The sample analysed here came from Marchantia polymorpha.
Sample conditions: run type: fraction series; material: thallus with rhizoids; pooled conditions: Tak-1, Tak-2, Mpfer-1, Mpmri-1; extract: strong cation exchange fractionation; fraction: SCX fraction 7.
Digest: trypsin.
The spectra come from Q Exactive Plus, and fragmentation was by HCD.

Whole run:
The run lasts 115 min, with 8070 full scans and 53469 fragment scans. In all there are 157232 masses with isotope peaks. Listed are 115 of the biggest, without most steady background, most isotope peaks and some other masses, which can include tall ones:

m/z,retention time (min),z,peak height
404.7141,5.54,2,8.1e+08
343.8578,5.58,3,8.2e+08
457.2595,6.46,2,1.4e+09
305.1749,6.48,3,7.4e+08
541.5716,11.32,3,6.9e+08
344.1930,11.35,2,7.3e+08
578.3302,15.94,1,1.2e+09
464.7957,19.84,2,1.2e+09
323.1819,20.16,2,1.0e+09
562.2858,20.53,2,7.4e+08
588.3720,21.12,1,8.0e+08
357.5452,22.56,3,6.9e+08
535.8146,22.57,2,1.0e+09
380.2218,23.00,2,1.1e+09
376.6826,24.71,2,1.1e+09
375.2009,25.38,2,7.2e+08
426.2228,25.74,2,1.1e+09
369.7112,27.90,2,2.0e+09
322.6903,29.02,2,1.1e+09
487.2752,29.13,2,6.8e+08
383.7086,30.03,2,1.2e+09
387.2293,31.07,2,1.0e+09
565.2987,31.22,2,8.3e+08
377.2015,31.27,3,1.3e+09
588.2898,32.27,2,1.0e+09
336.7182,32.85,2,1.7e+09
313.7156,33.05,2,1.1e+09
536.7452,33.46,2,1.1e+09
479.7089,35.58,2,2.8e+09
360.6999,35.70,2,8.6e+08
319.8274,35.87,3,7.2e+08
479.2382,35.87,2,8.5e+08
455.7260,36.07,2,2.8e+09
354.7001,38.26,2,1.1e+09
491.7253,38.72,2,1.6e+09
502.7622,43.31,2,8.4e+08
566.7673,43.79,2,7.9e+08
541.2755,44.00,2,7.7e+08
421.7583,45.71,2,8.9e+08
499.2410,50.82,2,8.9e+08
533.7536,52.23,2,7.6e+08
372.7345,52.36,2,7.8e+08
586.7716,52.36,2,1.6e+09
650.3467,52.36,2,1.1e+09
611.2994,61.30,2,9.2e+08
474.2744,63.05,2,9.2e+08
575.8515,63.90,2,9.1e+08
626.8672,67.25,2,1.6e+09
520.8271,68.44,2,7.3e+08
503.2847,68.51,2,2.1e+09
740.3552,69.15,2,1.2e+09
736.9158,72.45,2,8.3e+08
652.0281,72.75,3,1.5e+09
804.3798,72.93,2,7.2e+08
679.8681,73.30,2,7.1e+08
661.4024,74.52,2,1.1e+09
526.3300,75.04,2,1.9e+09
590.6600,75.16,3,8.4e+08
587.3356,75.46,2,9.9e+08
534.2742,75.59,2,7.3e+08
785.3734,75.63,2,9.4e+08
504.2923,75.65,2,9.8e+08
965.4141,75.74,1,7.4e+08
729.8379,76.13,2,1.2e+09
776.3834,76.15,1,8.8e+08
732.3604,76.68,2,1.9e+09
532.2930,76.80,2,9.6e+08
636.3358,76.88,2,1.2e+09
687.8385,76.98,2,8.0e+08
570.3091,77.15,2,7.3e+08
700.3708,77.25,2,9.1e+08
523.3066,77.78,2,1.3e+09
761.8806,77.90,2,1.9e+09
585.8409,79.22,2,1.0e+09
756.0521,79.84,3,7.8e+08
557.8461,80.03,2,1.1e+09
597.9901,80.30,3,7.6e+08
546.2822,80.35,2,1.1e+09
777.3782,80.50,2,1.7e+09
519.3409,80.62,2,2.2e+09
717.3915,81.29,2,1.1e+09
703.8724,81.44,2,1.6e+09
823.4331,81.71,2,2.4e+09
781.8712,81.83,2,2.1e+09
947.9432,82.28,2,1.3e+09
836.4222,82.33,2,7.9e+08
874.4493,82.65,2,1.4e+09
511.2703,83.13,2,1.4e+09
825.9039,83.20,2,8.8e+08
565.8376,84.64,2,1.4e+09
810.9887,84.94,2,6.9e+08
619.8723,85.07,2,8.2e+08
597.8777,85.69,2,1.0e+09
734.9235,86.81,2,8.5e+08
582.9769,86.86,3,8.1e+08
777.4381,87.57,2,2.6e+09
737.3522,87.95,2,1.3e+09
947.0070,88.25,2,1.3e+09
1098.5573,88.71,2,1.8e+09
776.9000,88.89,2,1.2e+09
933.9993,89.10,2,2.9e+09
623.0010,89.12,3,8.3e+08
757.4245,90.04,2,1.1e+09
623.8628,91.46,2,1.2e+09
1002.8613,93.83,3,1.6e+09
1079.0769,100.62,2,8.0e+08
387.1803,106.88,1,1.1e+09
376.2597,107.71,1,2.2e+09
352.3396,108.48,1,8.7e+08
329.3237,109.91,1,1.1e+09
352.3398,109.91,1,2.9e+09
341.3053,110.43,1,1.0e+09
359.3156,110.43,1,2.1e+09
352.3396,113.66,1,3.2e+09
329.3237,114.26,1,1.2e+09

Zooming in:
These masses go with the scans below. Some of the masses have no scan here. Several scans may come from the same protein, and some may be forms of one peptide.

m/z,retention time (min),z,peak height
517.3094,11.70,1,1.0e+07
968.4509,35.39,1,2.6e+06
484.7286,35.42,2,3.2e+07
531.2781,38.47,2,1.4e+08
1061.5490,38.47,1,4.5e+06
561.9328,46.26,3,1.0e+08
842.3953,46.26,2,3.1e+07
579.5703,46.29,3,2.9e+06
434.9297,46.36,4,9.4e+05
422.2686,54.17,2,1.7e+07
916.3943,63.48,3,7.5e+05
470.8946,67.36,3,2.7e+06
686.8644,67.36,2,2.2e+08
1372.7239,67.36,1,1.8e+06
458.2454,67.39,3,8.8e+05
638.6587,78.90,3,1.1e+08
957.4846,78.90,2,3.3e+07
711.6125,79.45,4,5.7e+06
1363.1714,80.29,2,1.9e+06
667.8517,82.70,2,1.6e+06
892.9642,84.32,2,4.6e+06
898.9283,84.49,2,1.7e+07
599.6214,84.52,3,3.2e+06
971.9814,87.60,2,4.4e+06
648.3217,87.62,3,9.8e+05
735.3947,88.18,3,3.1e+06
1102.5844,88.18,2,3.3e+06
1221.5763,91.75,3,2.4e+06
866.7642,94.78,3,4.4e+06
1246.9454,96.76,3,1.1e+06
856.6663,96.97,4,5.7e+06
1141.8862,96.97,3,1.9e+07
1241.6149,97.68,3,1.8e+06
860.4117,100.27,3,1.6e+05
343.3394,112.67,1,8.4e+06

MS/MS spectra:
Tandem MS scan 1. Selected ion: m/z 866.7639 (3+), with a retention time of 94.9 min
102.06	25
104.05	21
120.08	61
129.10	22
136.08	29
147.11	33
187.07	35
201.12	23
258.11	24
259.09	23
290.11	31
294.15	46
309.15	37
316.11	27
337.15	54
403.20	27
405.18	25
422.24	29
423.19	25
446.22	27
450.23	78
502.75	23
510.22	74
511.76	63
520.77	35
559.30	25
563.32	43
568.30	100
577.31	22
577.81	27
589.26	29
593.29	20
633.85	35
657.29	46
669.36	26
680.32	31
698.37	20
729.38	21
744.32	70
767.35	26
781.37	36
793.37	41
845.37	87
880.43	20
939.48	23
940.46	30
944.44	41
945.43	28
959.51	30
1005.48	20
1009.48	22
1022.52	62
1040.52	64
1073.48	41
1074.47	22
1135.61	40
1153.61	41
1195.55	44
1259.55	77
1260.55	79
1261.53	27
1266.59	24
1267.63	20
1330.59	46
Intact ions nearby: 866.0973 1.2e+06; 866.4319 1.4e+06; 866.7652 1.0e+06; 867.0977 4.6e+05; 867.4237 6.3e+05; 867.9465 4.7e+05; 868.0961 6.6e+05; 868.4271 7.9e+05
Sequences that fit:
- QPGAILTEETLLAGEEVTSFSEM(ox)K with an M+2 precursor (secure, 99%)
From: Uncharacterized protein (AXG93_2381s1380, A0A176VQ56)
Peak identities:
  845.37 y7
  1260.55 y11 isotope
  450.23 b5-NH3
  1259.55 y11
  510.22 y4
  744.32 y6
  1040.52 b10
  1022.52 b10-H2O
  120.08 immonium F
  337.15 b4-NH3
  657.29 y5
  1330.59 y12
  294.15 y2
  1195.55 y11-CH4SO
  563.32 b6-NH3
  944.44 y8
  1073.48 y9
  1153.61 b11
  1135.61 b11-H2O
  781.37 y7-CH4SO
  187.07 internal-GE
  147.11 y1
  680.32 y6-CH4SO
  316.11 internal-GEE
  446.22 y4-CH4SO
  405.18 y3-H2O
  423.19 y3
  102.06 immonium E
  258.11 internal-AGE
  939.48 b9
  201.12 internal-VT
  259.09 internal-EE
  129.10 y1-H2O
  1009.48 y9-CH4SO
  104.05 immonium M
  593.29 y5-CH4SO

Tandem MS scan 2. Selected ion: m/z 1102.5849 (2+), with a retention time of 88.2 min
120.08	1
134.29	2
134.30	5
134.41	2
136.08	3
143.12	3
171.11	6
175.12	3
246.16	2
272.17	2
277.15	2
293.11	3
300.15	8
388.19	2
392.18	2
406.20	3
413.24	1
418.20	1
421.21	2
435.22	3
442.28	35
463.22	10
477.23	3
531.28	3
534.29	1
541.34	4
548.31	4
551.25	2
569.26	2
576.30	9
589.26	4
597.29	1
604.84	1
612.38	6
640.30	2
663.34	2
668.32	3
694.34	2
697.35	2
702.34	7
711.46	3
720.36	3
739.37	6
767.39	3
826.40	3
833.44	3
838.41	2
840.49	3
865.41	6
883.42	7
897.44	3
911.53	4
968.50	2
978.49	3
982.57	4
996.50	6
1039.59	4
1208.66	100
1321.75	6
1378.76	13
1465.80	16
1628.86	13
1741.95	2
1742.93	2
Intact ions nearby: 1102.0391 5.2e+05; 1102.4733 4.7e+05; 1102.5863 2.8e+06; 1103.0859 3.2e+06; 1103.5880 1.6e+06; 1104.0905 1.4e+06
Sequences that fit:
- AVEYLYSGIPEAAEVAVPVAR (secure, 99%)
From: Ubiquitin receptor RAD23 (AXG93_4689s1330, A0A176WN26)
Peak identities:
  1208.66 y12
  442.28 y4
  1465.80 y15
  1378.76 y14
  1628.86 y16
  463.22 b4
  576.30 b5
  300.15 b3
  883.42 b8
  171.11 b2
  739.37 b6
  996.50 b9
  1321.75 y13
  612.38 y6
  865.41 b8-H2O
  541.34 y5
  982.57 y10
  911.53 y9
  548.31 a5
  175.12 y1
  826.40 b7
  136.08 immonium Y
  406.20 internal-EYL
  143.12 a2
  435.22 a4
  293.11 internal-EY
  978.49 b9-H2O
  840.49 y8
  1741.95 y17
  421.21 internal-LYSG
  277.15 internal-YL
  968.50 a9
  388.19 internal-EYL-H2O
  392.18 internal-VEY
  246.16 y2
  569.26 internal-EYLY
  604.84 y12^2
  597.29 internal-PEAAEV

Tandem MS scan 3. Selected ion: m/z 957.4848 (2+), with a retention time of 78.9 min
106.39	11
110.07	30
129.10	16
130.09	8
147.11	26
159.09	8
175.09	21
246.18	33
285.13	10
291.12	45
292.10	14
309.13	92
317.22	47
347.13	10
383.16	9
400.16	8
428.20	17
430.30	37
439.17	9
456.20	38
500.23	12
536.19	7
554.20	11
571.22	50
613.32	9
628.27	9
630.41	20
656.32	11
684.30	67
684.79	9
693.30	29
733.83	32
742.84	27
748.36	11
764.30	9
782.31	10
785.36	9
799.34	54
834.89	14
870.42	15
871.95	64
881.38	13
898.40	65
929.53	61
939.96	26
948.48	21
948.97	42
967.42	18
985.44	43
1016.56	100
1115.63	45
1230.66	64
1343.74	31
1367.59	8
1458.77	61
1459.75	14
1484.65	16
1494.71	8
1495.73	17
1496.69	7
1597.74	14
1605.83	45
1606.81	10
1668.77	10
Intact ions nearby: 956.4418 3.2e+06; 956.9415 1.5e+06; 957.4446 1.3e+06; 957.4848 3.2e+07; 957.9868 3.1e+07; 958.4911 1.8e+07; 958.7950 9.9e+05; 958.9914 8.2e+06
Sequences that fit:
- GNHFDLDVSPSDTVIAVK (secure, 99%)
From: Ubiquitin receptor RAD23 (AXG93_4689s1330, A0A176WN26)
Peak identities:
  1016.56 y10
  309.13 b3
  684.30 b6
  898.40 b8
  871.95 y16^2
  1230.66 y12
  929.53 y9
  1458.77 y14
  799.34 b7
  571.22 b5
  317.22 y3
  1115.63 y11
  291.12 b3-H2O
  1605.83 y15
  985.44 b9
  948.97 precursor-NH3^2
  456.20 b4
  430.30 y4
  246.18 y2
  733.83 b14-H2O^2
  1343.74 y13
  110.07 immonium H
  693.30 b13^2
  742.84 b14^2
  147.11 y1
  948.48 precursor-H2O^2
  630.41 y6
  967.42 b9-H2O
  428.20 a4
  1484.65 b14
  129.10 y1-H2O
  1597.74 b15
  834.89 b16^2
  292.10 b3-NH3
  881.38 b8-NH3
  500.23 internal-PSDTV
  656.32 a6
  554.20 b5-NH3
  782.31 b7-NH3
  1668.77 b16
  285.13 internal-HF
  439.17 b4-NH3
  684.79 b13-NH3^2
  613.32 internal-PSDTVI
  130.09 y1-NH3
  400.16 internal-HFD
  1367.59 b13-H2O

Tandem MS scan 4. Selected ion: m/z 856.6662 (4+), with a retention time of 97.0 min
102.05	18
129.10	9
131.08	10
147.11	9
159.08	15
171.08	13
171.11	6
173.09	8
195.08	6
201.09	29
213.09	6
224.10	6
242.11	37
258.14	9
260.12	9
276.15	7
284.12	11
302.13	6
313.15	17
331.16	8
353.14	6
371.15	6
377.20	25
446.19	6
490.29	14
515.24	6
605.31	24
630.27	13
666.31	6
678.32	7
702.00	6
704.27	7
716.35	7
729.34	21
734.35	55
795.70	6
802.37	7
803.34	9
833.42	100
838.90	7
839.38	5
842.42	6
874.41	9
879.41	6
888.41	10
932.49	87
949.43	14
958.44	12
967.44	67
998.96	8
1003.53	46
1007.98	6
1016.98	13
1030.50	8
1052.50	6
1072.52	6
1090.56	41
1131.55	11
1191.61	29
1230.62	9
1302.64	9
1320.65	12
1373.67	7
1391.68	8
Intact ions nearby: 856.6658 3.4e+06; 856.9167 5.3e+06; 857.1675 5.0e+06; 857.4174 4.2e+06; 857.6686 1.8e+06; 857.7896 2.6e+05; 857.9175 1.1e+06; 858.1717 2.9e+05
Sequences that fit:
- ASTADEEVTSTIVKDEAADVAETSAVVEDLTEK (secure, 99%)
From: Uncharacterized protein (AXG93_2381s1380, A0A176VQ56)
Peak identities:
  833.42 y7
  932.49 y8
  967.44 b19^2
  734.35 y6
  1003.53 y9
  1090.56 y10
  242.11 b3-H2O
  1191.61 y11
  201.09 internal-EA
  377.20 y3
  605.31 y5
  102.05 immonium E
  313.15 b4-H2O
  159.08 b2
  490.29 y4
  1016.98 b20^2
  1320.65 y12
  958.44 b19-H2O^2
  284.12 internal-AET-H2O
  131.08 a2
  129.10 y1-H2O
  260.12 b3
  874.41 b17^2
  803.34 b8
  147.11 y1
  1302.64 y12-H2O
  258.14 y2-H2O
  173.09 internal-TA
  1391.68 y13
  331.16 b4
  716.35 y6-H2O
  276.15 y2
  838.90 b16^2
  1373.67 y13-H2O
  704.27 b7
  171.11 internal-VA
  1052.50 b21^2
  302.13 internal-AET
  1007.98 b20-H2O^2
  446.19 b5

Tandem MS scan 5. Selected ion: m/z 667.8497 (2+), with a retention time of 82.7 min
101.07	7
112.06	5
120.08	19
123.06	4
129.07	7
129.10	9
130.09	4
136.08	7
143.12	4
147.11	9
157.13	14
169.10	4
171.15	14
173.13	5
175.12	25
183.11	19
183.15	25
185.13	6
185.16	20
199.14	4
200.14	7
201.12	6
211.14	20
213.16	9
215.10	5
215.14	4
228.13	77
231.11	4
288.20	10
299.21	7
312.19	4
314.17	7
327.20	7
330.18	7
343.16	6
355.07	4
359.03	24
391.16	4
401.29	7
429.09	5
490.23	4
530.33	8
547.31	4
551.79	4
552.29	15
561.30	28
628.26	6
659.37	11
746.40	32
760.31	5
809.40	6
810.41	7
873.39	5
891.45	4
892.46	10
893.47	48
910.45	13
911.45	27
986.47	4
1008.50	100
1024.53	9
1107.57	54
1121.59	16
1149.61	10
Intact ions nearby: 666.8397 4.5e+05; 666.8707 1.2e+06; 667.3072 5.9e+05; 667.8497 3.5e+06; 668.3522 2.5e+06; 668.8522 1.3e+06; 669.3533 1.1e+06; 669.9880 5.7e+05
Sequences that fit:
- GAVVDFSEELIR (secure, 99%)
From: Core domain-containing protein (AXG93_3856s1130, A0A176VW03)
Peak identities:
  1008.50 y8
  228.13 b3
  1107.57 y9
  893.47 y7
  746.40 y6
  175.12 y1
  120.08 immonium F
  171.15 internal-VV-CO
  659.37 y5
  288.20 y2
  530.33 y4
  401.29 y3
  200.14 a3
  314.17 internal-VVD
  299.21 a4
  327.20 b4
  101.07 a2
  129.07 b2
  215.10 internal-VD
  199.14 internal-VV

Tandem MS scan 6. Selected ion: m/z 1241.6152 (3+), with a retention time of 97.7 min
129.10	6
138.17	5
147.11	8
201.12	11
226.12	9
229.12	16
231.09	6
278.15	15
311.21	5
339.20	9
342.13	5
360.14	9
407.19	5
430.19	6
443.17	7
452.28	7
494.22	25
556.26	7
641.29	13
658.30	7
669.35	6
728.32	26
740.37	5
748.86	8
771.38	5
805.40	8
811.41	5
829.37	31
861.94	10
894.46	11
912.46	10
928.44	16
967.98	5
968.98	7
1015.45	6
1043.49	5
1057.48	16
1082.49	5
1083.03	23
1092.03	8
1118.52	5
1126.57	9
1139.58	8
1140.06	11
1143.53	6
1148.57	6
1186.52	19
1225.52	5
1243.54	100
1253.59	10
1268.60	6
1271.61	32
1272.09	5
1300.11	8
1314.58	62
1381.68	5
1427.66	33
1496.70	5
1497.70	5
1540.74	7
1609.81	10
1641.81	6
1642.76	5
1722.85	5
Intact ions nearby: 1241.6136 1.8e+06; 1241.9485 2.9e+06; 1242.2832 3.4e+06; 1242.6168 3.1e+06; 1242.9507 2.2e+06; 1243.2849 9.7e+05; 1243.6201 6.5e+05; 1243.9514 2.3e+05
Sequences that fit:
- EVLGSGDLDEKQPGAILTEETLLAGEEVTSFSEMK (secure, 99%)
From: Uncharacterized protein (AXG93_2381s1380, A0A176VQ56)
Peak identities:
  1243.54 y11
  1314.58 y12
  1427.66 y13
  1271.61 b12
  829.37 y7
  728.32 y6
  494.22 y4
  1083.03 b21-H2O^2
  1186.52 y10
  229.12 b2
  1057.48 y9
  928.44 y8
  278.15 y2
  641.29 y5
  1140.06 b22-NH3^2
  201.12 a2
  1609.81 b16
  1253.59 b12-H2O
  861.94 b17^2
  360.14 internal-TEE
  339.20 internal-PGAI
  226.12 internal-QP
  147.11 y1
  805.40 b16^2
  1092.03 b21^2
  748.86 b15^2
  1540.74 y14
  452.28 internal-PGAIL
  658.30 b7
  231.09 internal-TE
  129.10 y1-H2O
  1143.53 b11
  1148.57 b22^2
  1015.45 b10
  407.19 y3
  1497.70 b15 isotope
  771.38 b8
  967.98 b19-H2O^2
  1496.70 b15
  342.13 internal-TEE-H2O

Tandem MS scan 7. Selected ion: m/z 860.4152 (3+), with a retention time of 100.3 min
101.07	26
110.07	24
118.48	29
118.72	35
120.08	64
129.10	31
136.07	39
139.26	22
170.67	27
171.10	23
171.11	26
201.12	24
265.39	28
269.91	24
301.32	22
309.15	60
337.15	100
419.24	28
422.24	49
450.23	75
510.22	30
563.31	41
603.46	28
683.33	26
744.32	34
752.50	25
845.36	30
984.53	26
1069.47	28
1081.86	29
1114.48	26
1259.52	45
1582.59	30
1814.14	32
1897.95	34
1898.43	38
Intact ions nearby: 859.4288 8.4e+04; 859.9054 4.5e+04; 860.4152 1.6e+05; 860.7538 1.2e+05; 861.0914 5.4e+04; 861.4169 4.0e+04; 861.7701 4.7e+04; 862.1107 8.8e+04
Sequences that fit:
- (pyro)-QPGAILTEETLLAGEEVTSFSEM(ox)K (probable, 90%)
From: Uncharacterized protein (AXG93_2381s1380, A0A176VQ56)
Peak identities:
  337.15 b4
  450.23 b5
  120.08 immonium F
  309.15 a4
  422.24 a5
  563.31 b6
  744.32 y6
  129.10 y1-H2O
  845.36 y7
  510.22 y4
  101.07 immonium Q

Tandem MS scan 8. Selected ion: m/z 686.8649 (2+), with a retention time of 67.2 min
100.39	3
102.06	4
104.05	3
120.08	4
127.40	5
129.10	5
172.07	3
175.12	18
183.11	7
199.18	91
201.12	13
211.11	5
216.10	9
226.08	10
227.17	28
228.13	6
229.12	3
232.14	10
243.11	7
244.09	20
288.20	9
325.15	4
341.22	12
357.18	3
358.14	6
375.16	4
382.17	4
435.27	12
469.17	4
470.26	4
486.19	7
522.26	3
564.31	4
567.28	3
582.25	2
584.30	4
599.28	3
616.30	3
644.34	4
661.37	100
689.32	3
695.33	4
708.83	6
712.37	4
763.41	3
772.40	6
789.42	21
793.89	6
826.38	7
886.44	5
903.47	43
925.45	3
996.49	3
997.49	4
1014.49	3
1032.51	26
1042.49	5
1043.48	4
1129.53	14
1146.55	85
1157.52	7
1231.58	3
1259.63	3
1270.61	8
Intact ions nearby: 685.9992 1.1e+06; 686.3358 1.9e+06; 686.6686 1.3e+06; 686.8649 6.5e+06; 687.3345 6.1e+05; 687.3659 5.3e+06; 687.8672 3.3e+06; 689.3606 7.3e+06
Sequences that fit:
- LINENQPEFLR (secure, 99%)
From: Ubiquitin receptor RAD23 (AXG93_4689s1330, A0A176WN26)
Peak identities:
  661.37 y5
  199.18 a2
  1146.55 y9
  903.47 y7
  227.17 b2
  1032.51 y8
  789.42 y6
  244.09 internal-NE
  175.12 y1
  1129.53 y9-NH3
  341.22 b3
  435.27 y3
  226.08 internal-NE-H2O
  216.10 internal-NE-CO
  288.20 y2
  486.19 internal-NENQ
  243.11 internal-NQ
  228.13 internal-IN
  358.14 internal-NEN
  772.40 y6-NH3
  886.44 y7-NH3
  470.26 b4
  644.34 y5-NH3
  120.08 immonium F
  102.06 immonium E
  584.30 b5
  564.31 y4
  695.33 b6-NH3
  357.18 internal-INE
  1259.63 y10
  567.28 b5-NH3
Apparently also in the isolation window: EVNGAGINASFAVHQDVDGR (3+), giving b2 229.12, y2 232.14, y6 689.32, y7 826.38, y8 925.45, y9 996.49

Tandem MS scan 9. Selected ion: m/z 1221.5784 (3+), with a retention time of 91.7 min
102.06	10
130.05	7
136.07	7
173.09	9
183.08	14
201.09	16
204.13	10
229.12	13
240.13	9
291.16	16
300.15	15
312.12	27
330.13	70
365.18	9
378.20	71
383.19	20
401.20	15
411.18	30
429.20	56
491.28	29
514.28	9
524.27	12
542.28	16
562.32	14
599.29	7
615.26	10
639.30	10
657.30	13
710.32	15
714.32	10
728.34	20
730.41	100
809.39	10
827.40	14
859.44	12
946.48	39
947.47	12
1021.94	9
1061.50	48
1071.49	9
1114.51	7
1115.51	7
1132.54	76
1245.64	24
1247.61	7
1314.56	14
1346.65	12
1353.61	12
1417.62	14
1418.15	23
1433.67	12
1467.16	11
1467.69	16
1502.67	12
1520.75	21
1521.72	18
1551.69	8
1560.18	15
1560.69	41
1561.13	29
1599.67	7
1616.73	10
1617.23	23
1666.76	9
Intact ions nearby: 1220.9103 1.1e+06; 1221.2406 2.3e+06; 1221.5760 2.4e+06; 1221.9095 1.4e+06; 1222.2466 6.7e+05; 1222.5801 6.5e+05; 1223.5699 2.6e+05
Sequences that fit:
- EAEVIDAVEDN(deam)FVTHADEGVSSTLADSEPAAISSGK with an M+1 precursor (favoured, 65%)
- EAEVIDAVEDNFVTHADEGVSSTLADSEPAAISSGK with an M+2 precursor (outside chance, 20%)
Deamidation and a 13C precursor both add about 1 Da.
From: Uncharacterized protein (AXG93_2381s1380, A0A176VQ56)
Peak identities (best match):
  730.41 y8
  1132.54 y12
  378.20 y4
  330.13 b3
  429.20 b4
  1061.50 y11
  1560.69 y31^2
  946.48 y10
  411.18 b4-H2O
  491.28 y5
  312.12 b3-H2O
  1245.64 y13
  1418.15 y28^2
  1617.23 y32^2
  1520.75 y16
  728.34 b7
  291.16 y3
  1467.69 y29^2
  201.09 b2
  542.28 b5
  300.15 internal-AEV
  401.20 a4
  710.32 b7-H2O
  827.40 b8
  562.32 y6
  183.08 b2-H2O
  229.12 internal-EV
  657.30 b6
  1353.61 y27^2
  524.27 b5-H2O
  859.44 y9
  639.30 b6-H2O
  809.39 b8-H2O
  102.06 a1
  204.13 y2
  240.13 internal-PAA
  514.28 a5
  1021.94 b19^2
  1666.76 y33^2
  173.09 a2
  1551.69 y31-H2O^2
  1115.51 y23^2

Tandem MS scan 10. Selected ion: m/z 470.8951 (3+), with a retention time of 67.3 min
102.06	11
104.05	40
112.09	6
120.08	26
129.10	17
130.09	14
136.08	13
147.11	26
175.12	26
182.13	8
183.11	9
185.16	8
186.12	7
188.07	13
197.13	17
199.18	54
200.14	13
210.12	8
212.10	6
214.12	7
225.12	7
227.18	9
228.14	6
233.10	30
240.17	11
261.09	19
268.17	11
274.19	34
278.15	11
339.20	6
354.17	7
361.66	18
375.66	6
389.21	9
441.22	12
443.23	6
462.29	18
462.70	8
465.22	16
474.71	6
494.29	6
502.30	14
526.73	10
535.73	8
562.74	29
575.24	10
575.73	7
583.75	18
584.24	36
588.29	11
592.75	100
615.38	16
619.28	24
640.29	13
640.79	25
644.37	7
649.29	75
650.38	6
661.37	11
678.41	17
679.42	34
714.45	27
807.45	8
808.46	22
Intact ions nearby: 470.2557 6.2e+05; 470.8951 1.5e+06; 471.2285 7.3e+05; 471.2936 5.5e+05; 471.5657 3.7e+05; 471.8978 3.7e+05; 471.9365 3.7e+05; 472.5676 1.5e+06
Against scan 8, this peptide measures about 37.95 Da heavier. Recurring here: that scan's b2, y1 and y5.
Sequences that fit:
- LINENQPEFLR with a calcium ion in place of two protons (+37.947 Da); the site is not settled (probable, 90%)
From: Ubiquitin receptor RAD23 (AXG93_4689s1330, A0A176WN26)
Peak identities:
  592.75 y9^2
  649.29 y10^2
  199.18 a2
  584.24 y9-NH3^2
  175.12 y1
  120.08 immonium F
  640.79 y10-NH3^2
  583.75 y9-H2O^2
  465.22 precursor-NH3^3
  640.29 y10-H2O^2
  102.06 immonium E
  661.37 y5
  526.73 y8-H2O^2
  227.18 b2
  535.73 y8^2
  112.09 immonium R-NH3
  443.23 y7-H2O^2

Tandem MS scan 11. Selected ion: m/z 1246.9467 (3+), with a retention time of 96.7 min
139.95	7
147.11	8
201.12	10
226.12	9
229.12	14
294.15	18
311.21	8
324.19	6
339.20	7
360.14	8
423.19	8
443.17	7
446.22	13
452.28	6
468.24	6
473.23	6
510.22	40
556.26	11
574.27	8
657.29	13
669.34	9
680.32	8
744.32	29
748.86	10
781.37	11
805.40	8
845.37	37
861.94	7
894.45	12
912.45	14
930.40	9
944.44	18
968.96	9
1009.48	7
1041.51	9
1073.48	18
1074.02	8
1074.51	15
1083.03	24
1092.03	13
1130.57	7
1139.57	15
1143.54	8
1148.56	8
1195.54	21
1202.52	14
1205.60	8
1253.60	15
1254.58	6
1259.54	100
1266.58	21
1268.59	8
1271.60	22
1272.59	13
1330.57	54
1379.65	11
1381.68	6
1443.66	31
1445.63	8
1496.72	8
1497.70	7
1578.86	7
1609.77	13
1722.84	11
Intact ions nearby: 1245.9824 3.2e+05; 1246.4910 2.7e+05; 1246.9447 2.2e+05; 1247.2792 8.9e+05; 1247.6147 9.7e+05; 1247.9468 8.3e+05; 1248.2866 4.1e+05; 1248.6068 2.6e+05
Relative to scan 6, the neutral mass is about 15.99 Da heavier. Recurring here: scan 6's b11, b12, b15, b15^2, b16^2, b17^2, b21^2 and y1. Shifted by that mass: that scan's y2 to 294.15, y3 to 423.19, y4 to 510.22, y5 to 657.29, y6 to 744.32.
Sequences that fit:
- EVLGSGDLDEKQPGAILTEETLLAGEEVTSFSEM(ox)K (secure, 99%)
From: Uncharacterized protein (AXG93_2381s1380, A0A176VQ56)
Peak identities:
  1259.54 y11
  1330.57 y12
  510.22 y4
  845.37 y7
  1443.66 y13
  744.32 y6
  1083.03 b21-H2O^2
  1271.60 b12
  1195.54 y11-CH4SO
  1266.58 y12-CH4SO
  944.44 y8
  1073.48 y9
  294.15 y2
  1139.57 b22-H2O^2
  1253.60 b12-H2O
  1202.52 y10
  229.12 b2
  657.29 y5
  446.22 y4-CH4SO
  1092.03 b21^2
  781.37 y7-CH4SO
  1722.84 y16-CH4SO
  201.12 a2
  748.86 b15^2
  226.12 internal-QP
  1041.51 b20^2
  1148.56 y21-H2O^2
  805.40 b16^2
  1143.54 b11
  423.19 y3
  1496.72 b15
  360.14 internal-TEE
  147.11 y1
  680.32 y6-CH4SO
  339.20 internal-PGAI
  861.94 b17^2
  1009.48 y9-CH4SO
  452.28 internal-PGAIL
  1254.58 b12-NH3
  468.24 b5-H2O
  324.19 b3-H2O

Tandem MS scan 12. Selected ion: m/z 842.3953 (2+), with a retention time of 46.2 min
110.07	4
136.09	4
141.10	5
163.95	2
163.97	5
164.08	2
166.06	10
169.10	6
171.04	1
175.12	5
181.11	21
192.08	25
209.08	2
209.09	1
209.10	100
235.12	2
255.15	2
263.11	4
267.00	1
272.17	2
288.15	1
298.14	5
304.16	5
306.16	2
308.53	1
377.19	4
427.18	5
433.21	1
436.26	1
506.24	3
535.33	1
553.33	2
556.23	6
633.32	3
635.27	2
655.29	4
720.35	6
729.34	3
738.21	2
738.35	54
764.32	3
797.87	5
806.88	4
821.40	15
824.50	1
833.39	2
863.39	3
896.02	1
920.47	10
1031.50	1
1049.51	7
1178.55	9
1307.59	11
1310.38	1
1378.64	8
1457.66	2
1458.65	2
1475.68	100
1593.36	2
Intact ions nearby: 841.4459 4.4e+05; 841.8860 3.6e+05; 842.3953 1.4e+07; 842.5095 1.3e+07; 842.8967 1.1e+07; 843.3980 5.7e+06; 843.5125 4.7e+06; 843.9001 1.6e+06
Sequences that fit:
- AHPAEEEVTSSLEER (secure, 99%)
From: Uncharacterized protein (AXG93_2381s1380, A0A176VQ56)
Peak identities:
  209.10 b2
  1475.68 y13
  738.35 y13^2
  181.11 a2
  821.40 y7
  1307.59 y11
  920.47 y8
  1178.55 y10
  1378.64 y12
  1049.51 y9
  556.23 internal-PAEEE
  720.35 y6
  169.10 internal-PA
  298.14 internal-PAE
  304.16 y2
  427.18 internal-PAEE
  797.87 y14-H2O^2
  175.12 y1
  141.10 internal-PA-CO
  110.07 immonium H
  655.29 internal-PAEEEV
  806.88 y14^2
  377.19 b4
  633.32 y5
  506.24 b5
  729.34 y13-H2O^2
  863.39 b8
  764.32 b7
  306.16 b3
  833.39 precursor-H2O^2
  1458.65 y13-NH3
  635.27 b6
  1457.66 y13-H2O
  235.12 internal-HP
  433.21 y3
  1031.50 y9-H2O
  288.15 b3-H2O

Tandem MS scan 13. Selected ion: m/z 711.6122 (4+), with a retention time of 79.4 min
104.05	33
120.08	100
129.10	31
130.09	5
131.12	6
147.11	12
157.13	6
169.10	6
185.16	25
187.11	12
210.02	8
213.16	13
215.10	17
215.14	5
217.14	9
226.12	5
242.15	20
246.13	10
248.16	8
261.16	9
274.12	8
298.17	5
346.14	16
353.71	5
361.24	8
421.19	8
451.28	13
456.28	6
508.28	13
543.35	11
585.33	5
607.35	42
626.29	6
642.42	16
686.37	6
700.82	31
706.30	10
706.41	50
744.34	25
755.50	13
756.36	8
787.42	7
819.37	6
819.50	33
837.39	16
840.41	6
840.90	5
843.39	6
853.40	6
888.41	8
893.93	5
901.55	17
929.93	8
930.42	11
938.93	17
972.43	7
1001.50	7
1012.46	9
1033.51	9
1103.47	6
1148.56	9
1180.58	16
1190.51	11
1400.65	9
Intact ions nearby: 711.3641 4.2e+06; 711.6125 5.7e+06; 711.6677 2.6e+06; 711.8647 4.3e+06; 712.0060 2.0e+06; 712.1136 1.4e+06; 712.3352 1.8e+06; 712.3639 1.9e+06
Sequences that fit:
- VLKDETTMDDNKVSENGFLVVM(ox)LTK with an M+1 precursor (secure, 99%)
From: Ubiquitin receptor RAD23 (AXG93_4689s1330, A0A176WN26)
Peak identities:
  120.08 immonium F
  706.41 y6
  607.35 y5
  104.05 immonium M
  819.50 y7
  129.10 y1-H2O
  185.16 a2
  938.93 b17^2
  642.42 y6-CH4SO
  755.50 y7-CH4SO
  213.16 b2
  508.28 y4
  187.11 internal-VS
  147.11 y1
  930.42 b17-NH3^2
  543.35 y5-CH4SO
  246.13 y4-NH3^2
  1012.46 b18^2
  261.16 internal-FL
  929.93 b17-H2O^2
  248.16 y2
  361.24 y3
  787.42 b7
  626.29 b17^3
  456.28 b4
  686.37 b6
  853.40 b15^2
  169.10 internal-VS-H2O
  585.33 b5
  130.09 y1-NH3
  215.14 internal-LT
  353.71 y6^2

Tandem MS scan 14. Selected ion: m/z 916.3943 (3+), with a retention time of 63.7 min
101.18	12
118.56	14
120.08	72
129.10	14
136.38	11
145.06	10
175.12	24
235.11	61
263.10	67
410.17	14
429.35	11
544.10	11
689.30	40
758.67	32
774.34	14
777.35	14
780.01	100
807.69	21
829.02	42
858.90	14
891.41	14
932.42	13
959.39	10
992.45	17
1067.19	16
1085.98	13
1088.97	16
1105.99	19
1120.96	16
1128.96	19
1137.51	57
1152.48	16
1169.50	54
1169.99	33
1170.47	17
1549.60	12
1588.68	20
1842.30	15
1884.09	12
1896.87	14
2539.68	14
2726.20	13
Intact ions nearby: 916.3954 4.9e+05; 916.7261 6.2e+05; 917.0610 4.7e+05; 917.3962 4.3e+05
Sequences that fit:
- DFFPTM(ox)EM(ox)KPNPQC(cam)TNNSC(cam)LQR (secure, 99%)
From: Ubiquitin-like modifier-activating enzyme 5 (Mp_7g13840, A0AAF6BZB5)
Peak identities:
  780.01 y19^3
  120.08 immonium F
  263.10 b2
  235.11 a2
  1137.51 y19-CH4SO^2
  1169.50 y19^2
  829.02 y20^3
  689.30 y11^2
  175.12 y1
  1588.68 y13
  992.45 y8
  1152.48 y9
  1120.96 y18^2
  891.41 y7
  777.35 y6
  410.17 b3
  858.90 y14^2
  932.42 y15^2

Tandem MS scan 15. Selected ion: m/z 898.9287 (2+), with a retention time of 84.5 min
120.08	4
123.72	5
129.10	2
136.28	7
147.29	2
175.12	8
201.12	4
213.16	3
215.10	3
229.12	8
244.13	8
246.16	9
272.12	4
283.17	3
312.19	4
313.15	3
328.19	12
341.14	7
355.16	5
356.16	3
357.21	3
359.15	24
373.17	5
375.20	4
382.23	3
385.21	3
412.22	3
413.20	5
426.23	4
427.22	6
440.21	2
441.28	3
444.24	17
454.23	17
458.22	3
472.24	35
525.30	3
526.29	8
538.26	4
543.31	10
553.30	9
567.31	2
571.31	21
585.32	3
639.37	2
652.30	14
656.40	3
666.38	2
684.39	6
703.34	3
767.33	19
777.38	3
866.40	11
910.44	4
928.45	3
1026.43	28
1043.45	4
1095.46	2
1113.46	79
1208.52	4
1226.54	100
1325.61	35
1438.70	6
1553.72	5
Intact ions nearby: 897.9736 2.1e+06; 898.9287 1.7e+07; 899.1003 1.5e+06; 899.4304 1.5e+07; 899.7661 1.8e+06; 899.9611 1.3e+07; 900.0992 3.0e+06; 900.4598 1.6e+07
Sequences that fit:
- SGVDLVLSC(cam)VDNYEAR (secure, 99%)
From: Ubiquitin-like modifier-activating enzyme 5 (Mp_7g13840, A0AAF6BZB5)
Peak identities:
  1226.54 y10
  1113.46 y9
  1325.61 y11
  472.24 b5
  1026.43 y8
  359.15 b4
  571.31 b6
  767.33 y6
  454.23 b5-H2O
  444.24 a5
  652.30 y5
  328.19 internal-VDL
  866.40 y7
  543.31 a6
  553.30 b6-H2O
  246.16 y2
  229.12 internal-DL
  175.12 y1
  244.13 b3
  341.14 b4-H2O
  1438.70 y12
  684.39 b7
  1553.72 y13
  375.20 y3
  201.12 internal-LS
  1208.52 y10-H2O
  538.26 y4
  272.12 internal-GVD
  213.16 internal-LV
  215.10 internal-VD
  656.40 a7
  385.21 internal-GVDL
  1095.46 y9-H2O
  666.38 b7-H2O

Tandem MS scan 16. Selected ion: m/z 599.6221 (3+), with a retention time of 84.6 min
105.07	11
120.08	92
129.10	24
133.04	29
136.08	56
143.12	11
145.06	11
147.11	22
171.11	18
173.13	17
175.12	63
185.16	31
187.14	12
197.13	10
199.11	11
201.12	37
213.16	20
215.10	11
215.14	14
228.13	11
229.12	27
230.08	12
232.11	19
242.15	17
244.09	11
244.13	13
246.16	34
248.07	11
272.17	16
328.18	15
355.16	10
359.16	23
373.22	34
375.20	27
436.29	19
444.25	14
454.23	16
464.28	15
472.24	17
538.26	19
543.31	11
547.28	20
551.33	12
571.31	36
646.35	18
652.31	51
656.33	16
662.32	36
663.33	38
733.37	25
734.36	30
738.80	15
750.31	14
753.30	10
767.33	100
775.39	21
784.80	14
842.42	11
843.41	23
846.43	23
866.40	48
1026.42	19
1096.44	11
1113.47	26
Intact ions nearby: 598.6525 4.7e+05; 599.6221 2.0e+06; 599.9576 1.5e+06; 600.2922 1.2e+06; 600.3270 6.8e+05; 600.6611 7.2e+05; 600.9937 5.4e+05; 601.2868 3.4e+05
The same neutral mass as scan 15, in a different charge state and at about the same time. The peaks in common include that scan's y2, y3, y4, y5, y6, y7, y8 and y9.
Sequences that fit:
- SGVDLVLSC(cam)VDNYEAR (secure, 99%)
From: Ubiquitin-like modifier-activating enzyme 5 (Mp_7g13840, A0AAF6BZB5)
Peak identities:
  767.33 y6
  175.12 y1
  136.08 immonium Y
  652.31 y5
  866.40 y7
  571.31 b6
  246.16 y2
  133.04 immonium C(cam)
  375.20 y3
  1113.47 y9
  359.16 b4
  1026.42 y8
  538.26 y4
  472.24 b5
  454.23 b5-H2O
  328.18 internal-VDL
  444.25 a5
  750.31 y6-NH3
  244.13 b3
  1096.44 y9-NH3
  543.31 a6
  145.06 b2

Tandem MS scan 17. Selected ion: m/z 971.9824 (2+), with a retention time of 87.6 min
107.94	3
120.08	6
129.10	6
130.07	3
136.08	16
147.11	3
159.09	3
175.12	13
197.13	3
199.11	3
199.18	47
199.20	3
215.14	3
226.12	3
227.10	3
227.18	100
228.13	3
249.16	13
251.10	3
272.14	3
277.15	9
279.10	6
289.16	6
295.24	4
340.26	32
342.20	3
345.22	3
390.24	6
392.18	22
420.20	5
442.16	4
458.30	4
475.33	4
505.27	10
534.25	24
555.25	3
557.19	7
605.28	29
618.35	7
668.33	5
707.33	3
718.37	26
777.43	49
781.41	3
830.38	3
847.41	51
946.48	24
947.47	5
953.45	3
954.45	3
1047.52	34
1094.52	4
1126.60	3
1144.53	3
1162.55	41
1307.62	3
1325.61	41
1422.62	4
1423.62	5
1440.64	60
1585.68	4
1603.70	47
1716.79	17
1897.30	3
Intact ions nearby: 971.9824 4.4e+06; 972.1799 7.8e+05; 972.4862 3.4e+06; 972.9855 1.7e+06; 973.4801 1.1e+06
Sequences that fit:
- LLLYDYDTVELANMNR (secure, 99%)
From: Ubiquitin-like modifier-activating enzyme 5 (Mp_7g13840, A0AAF6BZB5)
Peak identities:
  227.18 b2
  1440.64 y12
  847.41 y7
  1603.70 y13
  199.18 a2
  1162.55 y10
  1325.61 y11
  1047.52 y9
  340.26 b3
  605.28 y5
  718.37 y6
  946.48 y8
  534.25 y4
  392.18 internal-LYD
  1716.79 y14
  136.08 immonium Y
  249.16 internal-LY-CO
  175.12 y1
  505.27 internal-LLYD
  277.15 internal-LY
  618.35 b5
  557.19 internal-YDYD
  390.24 internal-LLY
  279.10 internal-YD
  289.16 y2
  420.20 y3
  1423.62 y12-NH3
  1585.68 y13-H2O
  1422.62 y12-H2O
  442.16 internal-YDY
  555.25 internal-LYDY
  1144.53 y10-H2O
  830.38 y7-NH3
  251.10 internal-YD-CO
  781.41 b6
  342.20 internal-VEL
  272.14 y2-NH3

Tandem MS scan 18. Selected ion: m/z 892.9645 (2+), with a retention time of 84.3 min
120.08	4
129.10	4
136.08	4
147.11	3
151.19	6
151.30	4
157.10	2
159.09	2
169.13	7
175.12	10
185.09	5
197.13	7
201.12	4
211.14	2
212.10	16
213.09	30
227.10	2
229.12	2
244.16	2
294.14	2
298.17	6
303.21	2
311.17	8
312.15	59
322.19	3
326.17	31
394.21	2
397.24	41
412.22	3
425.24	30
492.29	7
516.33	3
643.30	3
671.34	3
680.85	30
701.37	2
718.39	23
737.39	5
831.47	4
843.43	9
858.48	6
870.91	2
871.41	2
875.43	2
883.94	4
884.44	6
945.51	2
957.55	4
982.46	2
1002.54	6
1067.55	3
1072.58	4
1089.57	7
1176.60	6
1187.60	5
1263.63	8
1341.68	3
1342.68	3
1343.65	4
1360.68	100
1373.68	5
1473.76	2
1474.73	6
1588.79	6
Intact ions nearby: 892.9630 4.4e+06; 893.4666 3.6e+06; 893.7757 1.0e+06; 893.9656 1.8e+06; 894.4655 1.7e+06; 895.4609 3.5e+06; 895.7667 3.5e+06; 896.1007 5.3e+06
Sequences that fit:
- VPDIPSSSGNLPEGLFR (secure, 99%)
From: Ubiquitin-like modifier-activating enzyme 5 (Mp_7g13840, A0AAF6BZB5)
Peak identities:
  1360.68 y13
  312.15 b3
  397.24 a4
  326.17 internal-PDI
  213.09 internal-PD
  425.24 b4
  680.85 y13^2
  718.39 y6
  175.12 y1
  843.43 y16^2
  1263.63 y12
  197.13 b2
  169.13 a2
  492.29 y4
  1089.57 y10
  1176.60 y11
  1002.54 y9
  298.17 internal-IPS
  1588.79 y15
  737.39 y14^2
  185.09 internal-PS
  120.08 immonium F
  831.47 y7
  201.12 internal-DI-CO
  1343.65 y13-NH3
  1342.68 y13-H2O
  322.19 y2
  294.14 b3-H2O
  945.51 y8
  1473.76 y14
  157.10 internal-PS-CO
  211.14 internal-IP
  229.12 internal-DI
  227.10 internal-PE

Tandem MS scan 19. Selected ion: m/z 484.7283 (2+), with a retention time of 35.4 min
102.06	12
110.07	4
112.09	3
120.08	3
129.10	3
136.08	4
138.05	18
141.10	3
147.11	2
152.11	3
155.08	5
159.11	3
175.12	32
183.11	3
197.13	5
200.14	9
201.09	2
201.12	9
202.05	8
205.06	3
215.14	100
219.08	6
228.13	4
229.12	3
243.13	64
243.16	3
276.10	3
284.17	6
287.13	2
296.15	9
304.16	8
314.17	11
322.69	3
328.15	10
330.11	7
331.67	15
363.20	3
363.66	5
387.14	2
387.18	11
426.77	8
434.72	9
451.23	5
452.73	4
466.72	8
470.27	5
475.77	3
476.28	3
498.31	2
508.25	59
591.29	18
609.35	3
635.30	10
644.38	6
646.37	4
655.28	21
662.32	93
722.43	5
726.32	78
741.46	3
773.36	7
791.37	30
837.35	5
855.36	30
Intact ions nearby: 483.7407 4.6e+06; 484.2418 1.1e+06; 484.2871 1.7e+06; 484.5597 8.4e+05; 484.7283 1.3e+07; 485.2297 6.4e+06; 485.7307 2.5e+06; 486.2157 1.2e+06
Sequences that fit:
- LEAM(ox)GFER (secure, 99%)
From: Ubiquitin receptor RAD23 (AXG93_4689s1330, A0A176WN26)
Peak identities:
  215.14 a2
  662.32 y6-CH4SO
  726.32 y6
  243.13 b2
  508.25 y4
  175.12 y1
  791.37 y7-CH4SO
  855.36 y7
  655.28 y5
  591.29 y5-CH4SO
  331.67 y6-CH4SO^2
  102.06 immonium E
  314.17 b3
  328.15 y5^2
  296.15 y5-CH4SO^2
  304.16 y2
  219.08 internal-AM(ox)
  837.35 y7-H2O
  363.66 y6^2
  451.23 y3
  452.73 precursor-CH4SO^2
  205.06 internal-M(ox)G
  276.10 internal-AM(ox)G
  120.08 immonium F
  112.09 immonium R-NH3
  287.13 y2-NH3
  201.09 internal-EA

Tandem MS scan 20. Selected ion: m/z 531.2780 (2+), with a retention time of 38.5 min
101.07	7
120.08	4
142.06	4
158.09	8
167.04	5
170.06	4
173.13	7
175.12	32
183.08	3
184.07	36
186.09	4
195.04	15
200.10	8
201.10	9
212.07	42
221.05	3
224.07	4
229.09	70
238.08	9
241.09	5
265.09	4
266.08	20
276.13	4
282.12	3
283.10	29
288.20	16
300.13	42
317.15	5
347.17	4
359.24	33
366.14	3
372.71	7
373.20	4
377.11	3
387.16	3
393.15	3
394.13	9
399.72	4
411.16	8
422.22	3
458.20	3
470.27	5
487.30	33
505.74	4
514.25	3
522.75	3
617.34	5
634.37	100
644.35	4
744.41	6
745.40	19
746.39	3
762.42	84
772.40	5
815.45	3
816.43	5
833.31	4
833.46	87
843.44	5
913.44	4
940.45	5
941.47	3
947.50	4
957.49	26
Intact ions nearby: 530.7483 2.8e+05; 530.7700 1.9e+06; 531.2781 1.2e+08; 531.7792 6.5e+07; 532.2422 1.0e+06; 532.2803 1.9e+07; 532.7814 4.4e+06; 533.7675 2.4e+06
Sequences that fit:
- NNAQFQALR (secure, 99%)
From: Ubiquitin receptor RAD23 (AXG93_4689s1330, A0A176WN26)
Peak identities:
  634.37 y5
  833.46 y7
  762.42 y6
  229.09 b2
  212.07 b2-NH3
  300.13 b3
  359.24 y3
  487.30 y4
  175.12 y1
  283.10 b3-NH3
  745.40 y6-NH3
  288.20 y2
  201.10 a2
  411.16 b4-NH3
  158.09 y1-NH3
  200.10 internal-AQ
  101.07 immonium Q
  470.27 y4-NH3
  617.34 y5-NH3
  816.43 y7-NH3
  347.17 internal-AQF
  276.13 internal-QF
  120.08 immonium F
  186.09 internal-NA
  947.50 y8
  373.20 y6-NH3^2
  282.12 b3-H2O

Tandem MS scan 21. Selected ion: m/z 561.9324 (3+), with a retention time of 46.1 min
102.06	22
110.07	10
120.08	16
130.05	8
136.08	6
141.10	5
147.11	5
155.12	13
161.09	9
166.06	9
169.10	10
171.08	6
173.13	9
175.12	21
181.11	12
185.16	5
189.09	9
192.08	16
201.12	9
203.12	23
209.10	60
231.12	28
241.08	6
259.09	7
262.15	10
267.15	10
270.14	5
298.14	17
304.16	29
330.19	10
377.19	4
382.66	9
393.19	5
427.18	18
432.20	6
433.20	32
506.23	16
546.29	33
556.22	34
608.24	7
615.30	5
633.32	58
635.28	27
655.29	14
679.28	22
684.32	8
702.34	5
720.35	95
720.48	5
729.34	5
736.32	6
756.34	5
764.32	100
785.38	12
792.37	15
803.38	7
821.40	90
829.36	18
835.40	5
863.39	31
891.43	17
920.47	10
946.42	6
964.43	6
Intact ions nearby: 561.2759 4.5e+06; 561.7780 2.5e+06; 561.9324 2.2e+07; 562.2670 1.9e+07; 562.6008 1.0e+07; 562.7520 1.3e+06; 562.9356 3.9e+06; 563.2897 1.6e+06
The same neutral mass as scan 12, in a different charge state and at about the same time. Shared peaks include scan 12's b8, y1, y2, y3, y5, y6, y7 and y8.
Sequences that fit:
- AHPAEEEVTSSLEER (secure, 99%)
From: Uncharacterized protein (AXG93_2381s1380, A0A176VQ56)
Peak identities:
  764.32 b7
  720.35 y6
  821.40 y7
  209.10 b2
  633.32 y5
  556.22 internal-PAEEE
  546.29 y4
  433.20 y3
  863.39 b8
  304.16 y2
  635.28 b6
  102.06 immonium E
  175.12 y1
  427.18 internal-PAEE
  298.14 internal-PAE
  506.23 b5
  655.29 internal-PAEEEV
  181.11 a2
  920.47 y8
  110.07 immonium H
  169.10 internal-PA
  173.13 internal-VT-CO
  201.12 internal-VT
  189.09 internal-TS
  382.66 b7^2
  161.09 internal-TS-CO
  259.09 internal-EE
  803.38 y7-H2O
  736.32 a7
  171.08 internal-TS-H2O
  241.08 internal-EE-H2O
  964.43 b9
  432.20 b8^2
  946.42 b9-H2O
  729.34 y13-H2O^2
  141.10 internal-PA-CO
  702.34 y6-H2O
  615.30 y5-H2O
  835.40 a8
  377.19 b4
Apparently also in the isolation window: VMVIAC(cam)ADSR (2+), giving b2 231.12, y2 262.15, b3 330.19, y5 608.24, y6 679.28, y7 792.37, y8 891.43

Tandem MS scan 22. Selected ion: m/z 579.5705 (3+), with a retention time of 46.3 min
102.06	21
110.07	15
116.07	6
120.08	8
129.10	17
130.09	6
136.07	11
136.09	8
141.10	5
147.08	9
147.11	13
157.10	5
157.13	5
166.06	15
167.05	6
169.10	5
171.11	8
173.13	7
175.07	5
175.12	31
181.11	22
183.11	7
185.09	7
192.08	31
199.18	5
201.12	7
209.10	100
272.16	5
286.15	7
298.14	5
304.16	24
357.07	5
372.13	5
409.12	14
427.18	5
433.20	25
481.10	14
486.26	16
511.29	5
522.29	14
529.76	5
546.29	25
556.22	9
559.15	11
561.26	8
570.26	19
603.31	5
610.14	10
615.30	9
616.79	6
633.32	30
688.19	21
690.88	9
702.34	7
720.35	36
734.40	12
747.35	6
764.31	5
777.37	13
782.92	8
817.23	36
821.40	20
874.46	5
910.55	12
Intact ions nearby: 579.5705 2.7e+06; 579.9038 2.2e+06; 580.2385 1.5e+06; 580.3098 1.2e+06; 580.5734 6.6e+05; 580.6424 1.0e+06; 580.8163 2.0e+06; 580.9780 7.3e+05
Relative to scan 12, the neutral mass is about 52.91 Da heavier. The peaks in common include scan 12's b2, y1, y2, y3, y5, y6 and y7. Moved by the same mass: scan 12's b5 to 559.15, b6 to 688.19, b7 to 817.23.
Sequences that fit:
- AHPAEEEVTSSLEER with an iron(III) ion in place of three protons (+52.911 Da) (unlocalised) (probable, 90%)
From: Uncharacterized protein (AXG93_2381s1380, A0A176VQ56)
Peak identities:
  209.10 b2
  817.23 b7
  720.35 y6
  175.12 y1
  633.32 y5
  433.20 y3
  546.29 y4
  304.16 y2
  181.11 a2
  102.06 immonium E
  688.19 b6
  821.40 y7
  110.07 immonium H
  409.12 b7^2
  559.15 b5
  615.30 y5-H2O
  147.08 internal-SS-CO
  201.12 internal-VT
  183.11 internal-VT-H2O
  173.13 internal-VT-CO
  702.34 y6-H2O
  286.15 y2-H2O
  169.10 internal-PA
  141.10 internal-PA-CO
  175.07 internal-SS

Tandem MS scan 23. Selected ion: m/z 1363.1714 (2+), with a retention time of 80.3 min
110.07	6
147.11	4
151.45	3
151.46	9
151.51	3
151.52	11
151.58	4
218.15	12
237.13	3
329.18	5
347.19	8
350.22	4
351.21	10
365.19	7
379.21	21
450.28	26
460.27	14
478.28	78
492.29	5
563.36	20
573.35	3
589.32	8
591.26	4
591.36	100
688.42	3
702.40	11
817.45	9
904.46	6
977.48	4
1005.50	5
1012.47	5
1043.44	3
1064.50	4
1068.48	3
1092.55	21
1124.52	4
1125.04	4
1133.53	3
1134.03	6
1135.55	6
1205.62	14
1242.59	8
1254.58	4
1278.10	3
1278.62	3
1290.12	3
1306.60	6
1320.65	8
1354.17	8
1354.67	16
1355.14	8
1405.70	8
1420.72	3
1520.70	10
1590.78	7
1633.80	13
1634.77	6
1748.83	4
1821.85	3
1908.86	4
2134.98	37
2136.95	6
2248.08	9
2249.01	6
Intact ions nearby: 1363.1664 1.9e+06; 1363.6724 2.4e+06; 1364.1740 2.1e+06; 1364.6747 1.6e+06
Sequences that fit:
- LGAHVLPEC(cam)SAGNVDISTSDLELEAK (secure, 99%)
From: Uncharacterized protein (AXG93_2381s1380, A0A176VQ56)
Peak identities:
  591.36 b6
  478.28 b5
  2134.98 y20
  450.28 a5
  1092.55 y10
  379.21 b4
  563.36 a6
  1354.67 precursor-NH3^2
  1205.62 y11
  460.27 y4
  1633.80 b16
  218.15 y2
  702.40 y6
  1520.70 b15
  351.21 a4
  817.45 b8
  2248.08 y21
  347.19 y3
  1354.17 precursor-H2O^2
  1242.59 y23^2
  1405.70 b14
  589.32 y5
  1320.65 y12
  1590.78 y15
  365.19 internal-GAHV
  1135.55 b11
  110.07 immonium H
  904.46 y8
  1306.60 b13
  1134.03 b22^2 isotope
  2249.01 b22-NH3
  329.18 y3-H2O
  1005.50 y9
  1012.47 b20^2
  1254.58 b24^2
  977.48 b9
  1748.83 y17
  1064.50 b10
  350.22 internal-HVL
  1125.04 b22-NH3^2
  147.11 y1
  1124.52 y21^2
  1908.86 y18
  237.13 internal-HV
  1278.10 y24^2
  1133.53 b22^2
  1278.62 a13
  573.35 b6-H2O
  1290.12 b25^2
  688.42 b7
  1821.85 b18

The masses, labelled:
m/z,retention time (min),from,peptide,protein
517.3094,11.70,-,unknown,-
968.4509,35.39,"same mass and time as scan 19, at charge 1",LEAM(ox)GFER,Ubiquitin receptor RAD23 (A0A176WN26)
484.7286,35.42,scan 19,LEAM(ox)GFER,Ubiquitin receptor RAD23 (A0A176WN26)
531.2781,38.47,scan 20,NNAQFQALR,Ubiquitin receptor RAD23 (A0A176WN26)
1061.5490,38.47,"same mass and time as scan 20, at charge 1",NNAQFQALR,Ubiquitin receptor RAD23 (A0A176WN26)
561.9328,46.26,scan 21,AHPAEEEVTSSLEER,Uncharacterized protein (A0A176VQ56)
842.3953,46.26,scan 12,AHPAEEEVTSSLEER,Uncharacterized protein (A0A176VQ56)
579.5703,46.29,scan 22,AHPAEEEVTSSLEER with an iron(III) ion in place of three protons (+52.911 Da); the site is not settled,Uncharacterized protein (A0A176VQ56)
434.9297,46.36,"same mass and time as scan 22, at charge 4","AHPAEEEVTSSLEER, carrying an iron(III) ion in place of three protons (+52.911 Da) at an undetermined site",Uncharacterized protein (A0A176VQ56)
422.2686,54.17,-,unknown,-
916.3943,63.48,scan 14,DFFPTM(ox)EM(ox)KPNPQC(cam)TNNSC(cam)LQR,Ubiquitin-like modifier-activating enzyme 5 (A0AAF6BZB5)
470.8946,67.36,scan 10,"LINENQPEFLR and a calcium ion in place of two protons (+37.947 Da), position not fixed by the fragments",Ubiquitin receptor RAD23 (A0A176WN26)
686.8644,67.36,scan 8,LINENQPEFLR,Ubiquitin receptor RAD23 (A0A176WN26)
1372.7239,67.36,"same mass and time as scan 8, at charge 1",LINENQPEFLR,Ubiquitin receptor RAD23 (A0A176WN26)
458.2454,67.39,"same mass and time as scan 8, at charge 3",LINENQPEFLR,Ubiquitin receptor RAD23 (A0A176WN26)
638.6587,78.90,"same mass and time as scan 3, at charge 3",GNHFDLDVSPSDTVIAVK,Ubiquitin receptor RAD23 (A0A176WN26)
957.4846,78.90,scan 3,GNHFDLDVSPSDTVIAVK,Ubiquitin receptor RAD23 (A0A176WN26)
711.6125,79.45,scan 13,VLKDETTMDDNKVSENGFLVVM(ox)LTK with an M+1 precursor,Ubiquitin receptor RAD23 (A0A176WN26)
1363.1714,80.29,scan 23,LGAHVLPEC(cam)SAGNVDISTSDLELEAK,Uncharacterized protein (A0A176VQ56)
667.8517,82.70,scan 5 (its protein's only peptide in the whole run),GAVVDFSEELIR,Core domain-containing protein (A0A176VW03) (rests on one peptide)
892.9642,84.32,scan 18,VPDIPSSSGNLPEGLFR,Ubiquitin-like modifier-activating enzyme 5 (A0AAF6BZB5)
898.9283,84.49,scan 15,SGVDLVLSC(cam)VDNYEAR,Ubiquitin-like modifier-activating enzyme 5 (A0AAF6BZB5)
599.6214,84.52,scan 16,SGVDLVLSC(cam)VDNYEAR,Ubiquitin-like modifier-activating enzyme 5 (A0AAF6BZB5)
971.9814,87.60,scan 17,LLLYDYDTVELANMNR,Ubiquitin-like modifier-activating enzyme 5 (A0AAF6BZB5)
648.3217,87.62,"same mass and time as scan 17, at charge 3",LLLYDYDTVELANMNR,Ubiquitin-like modifier-activating enzyme 5 (A0AAF6BZB5)
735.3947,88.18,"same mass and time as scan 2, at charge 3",AVEYLYSGIPEAAEVAVPVAR,Ubiquitin receptor RAD23 (A0A176WN26)
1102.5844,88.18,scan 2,AVEYLYSGIPEAAEVAVPVAR,Ubiquitin receptor RAD23 (A0A176WN26)
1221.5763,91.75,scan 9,EAEVIDAVEDN(deam)FVTHADEGVSSTLADSEPAAISSGK with an M+1 precursor (uncertain),Uncharacterized protein (A0A176VQ56)
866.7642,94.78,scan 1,QPGAILTEETLLAGEEVTSFSEM(ox)K with an M+2 precursor,Uncharacterized protein (A0A176VQ56)
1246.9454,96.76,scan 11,EVLGSGDLDEKQPGAILTEETLLAGEEVTSFSEM(ox)K,Uncharacterized protein (A0A176VQ56)
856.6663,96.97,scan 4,ASTADEEVTSTIVKDEAADVAETSAVVEDLTEK,Uncharacterized protein (A0A176VQ56)
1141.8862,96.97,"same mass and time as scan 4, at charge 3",ASTADEEVTSTIVKDEAADVAETSAVVEDLTEK,Uncharacterized protein (A0A176VQ56)
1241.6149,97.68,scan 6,EVLGSGDLDEKQPGAILTEETLLAGEEVTSFSEMK,Uncharacterized protein (A0A176VQ56)
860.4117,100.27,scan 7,(pyro)-QPGAILTEETLLAGEEVTSFSEM(ox)K,Uncharacterized protein (A0A176VQ56)
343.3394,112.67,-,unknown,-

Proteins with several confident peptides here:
- Scans 1, 4, 6, 7, 9, 11, 12, 21, 22 and 23: 6 peptides of Uncharacterized protein (AXG93_2381s1380, A0A176VQ56). These scans cover residues 3800-3850, 3860-3894, 3907-3939 and 4179-4204 of its 4266 residues.
- Scans 2, 3, 8, 10, 13, 19 and 20: 6 peptides of Ubiquitin receptor RAD23 (AXG93_4689s1330, A0A176WN26). These scans cover residues 63-80, 105-129, 253-273, 334-342, 369-379 and 418-425 of its 455 residues.
- Scans 14, 15, 16, 17 and 18: 4 peptides of Ubiquitin-like modifier-activating enzyme 5 (Mp_7g13840, A0AAF6BZB5). These scans cover residues 79-94, 156-171, 273-294 and 351-367 of its 405 residues.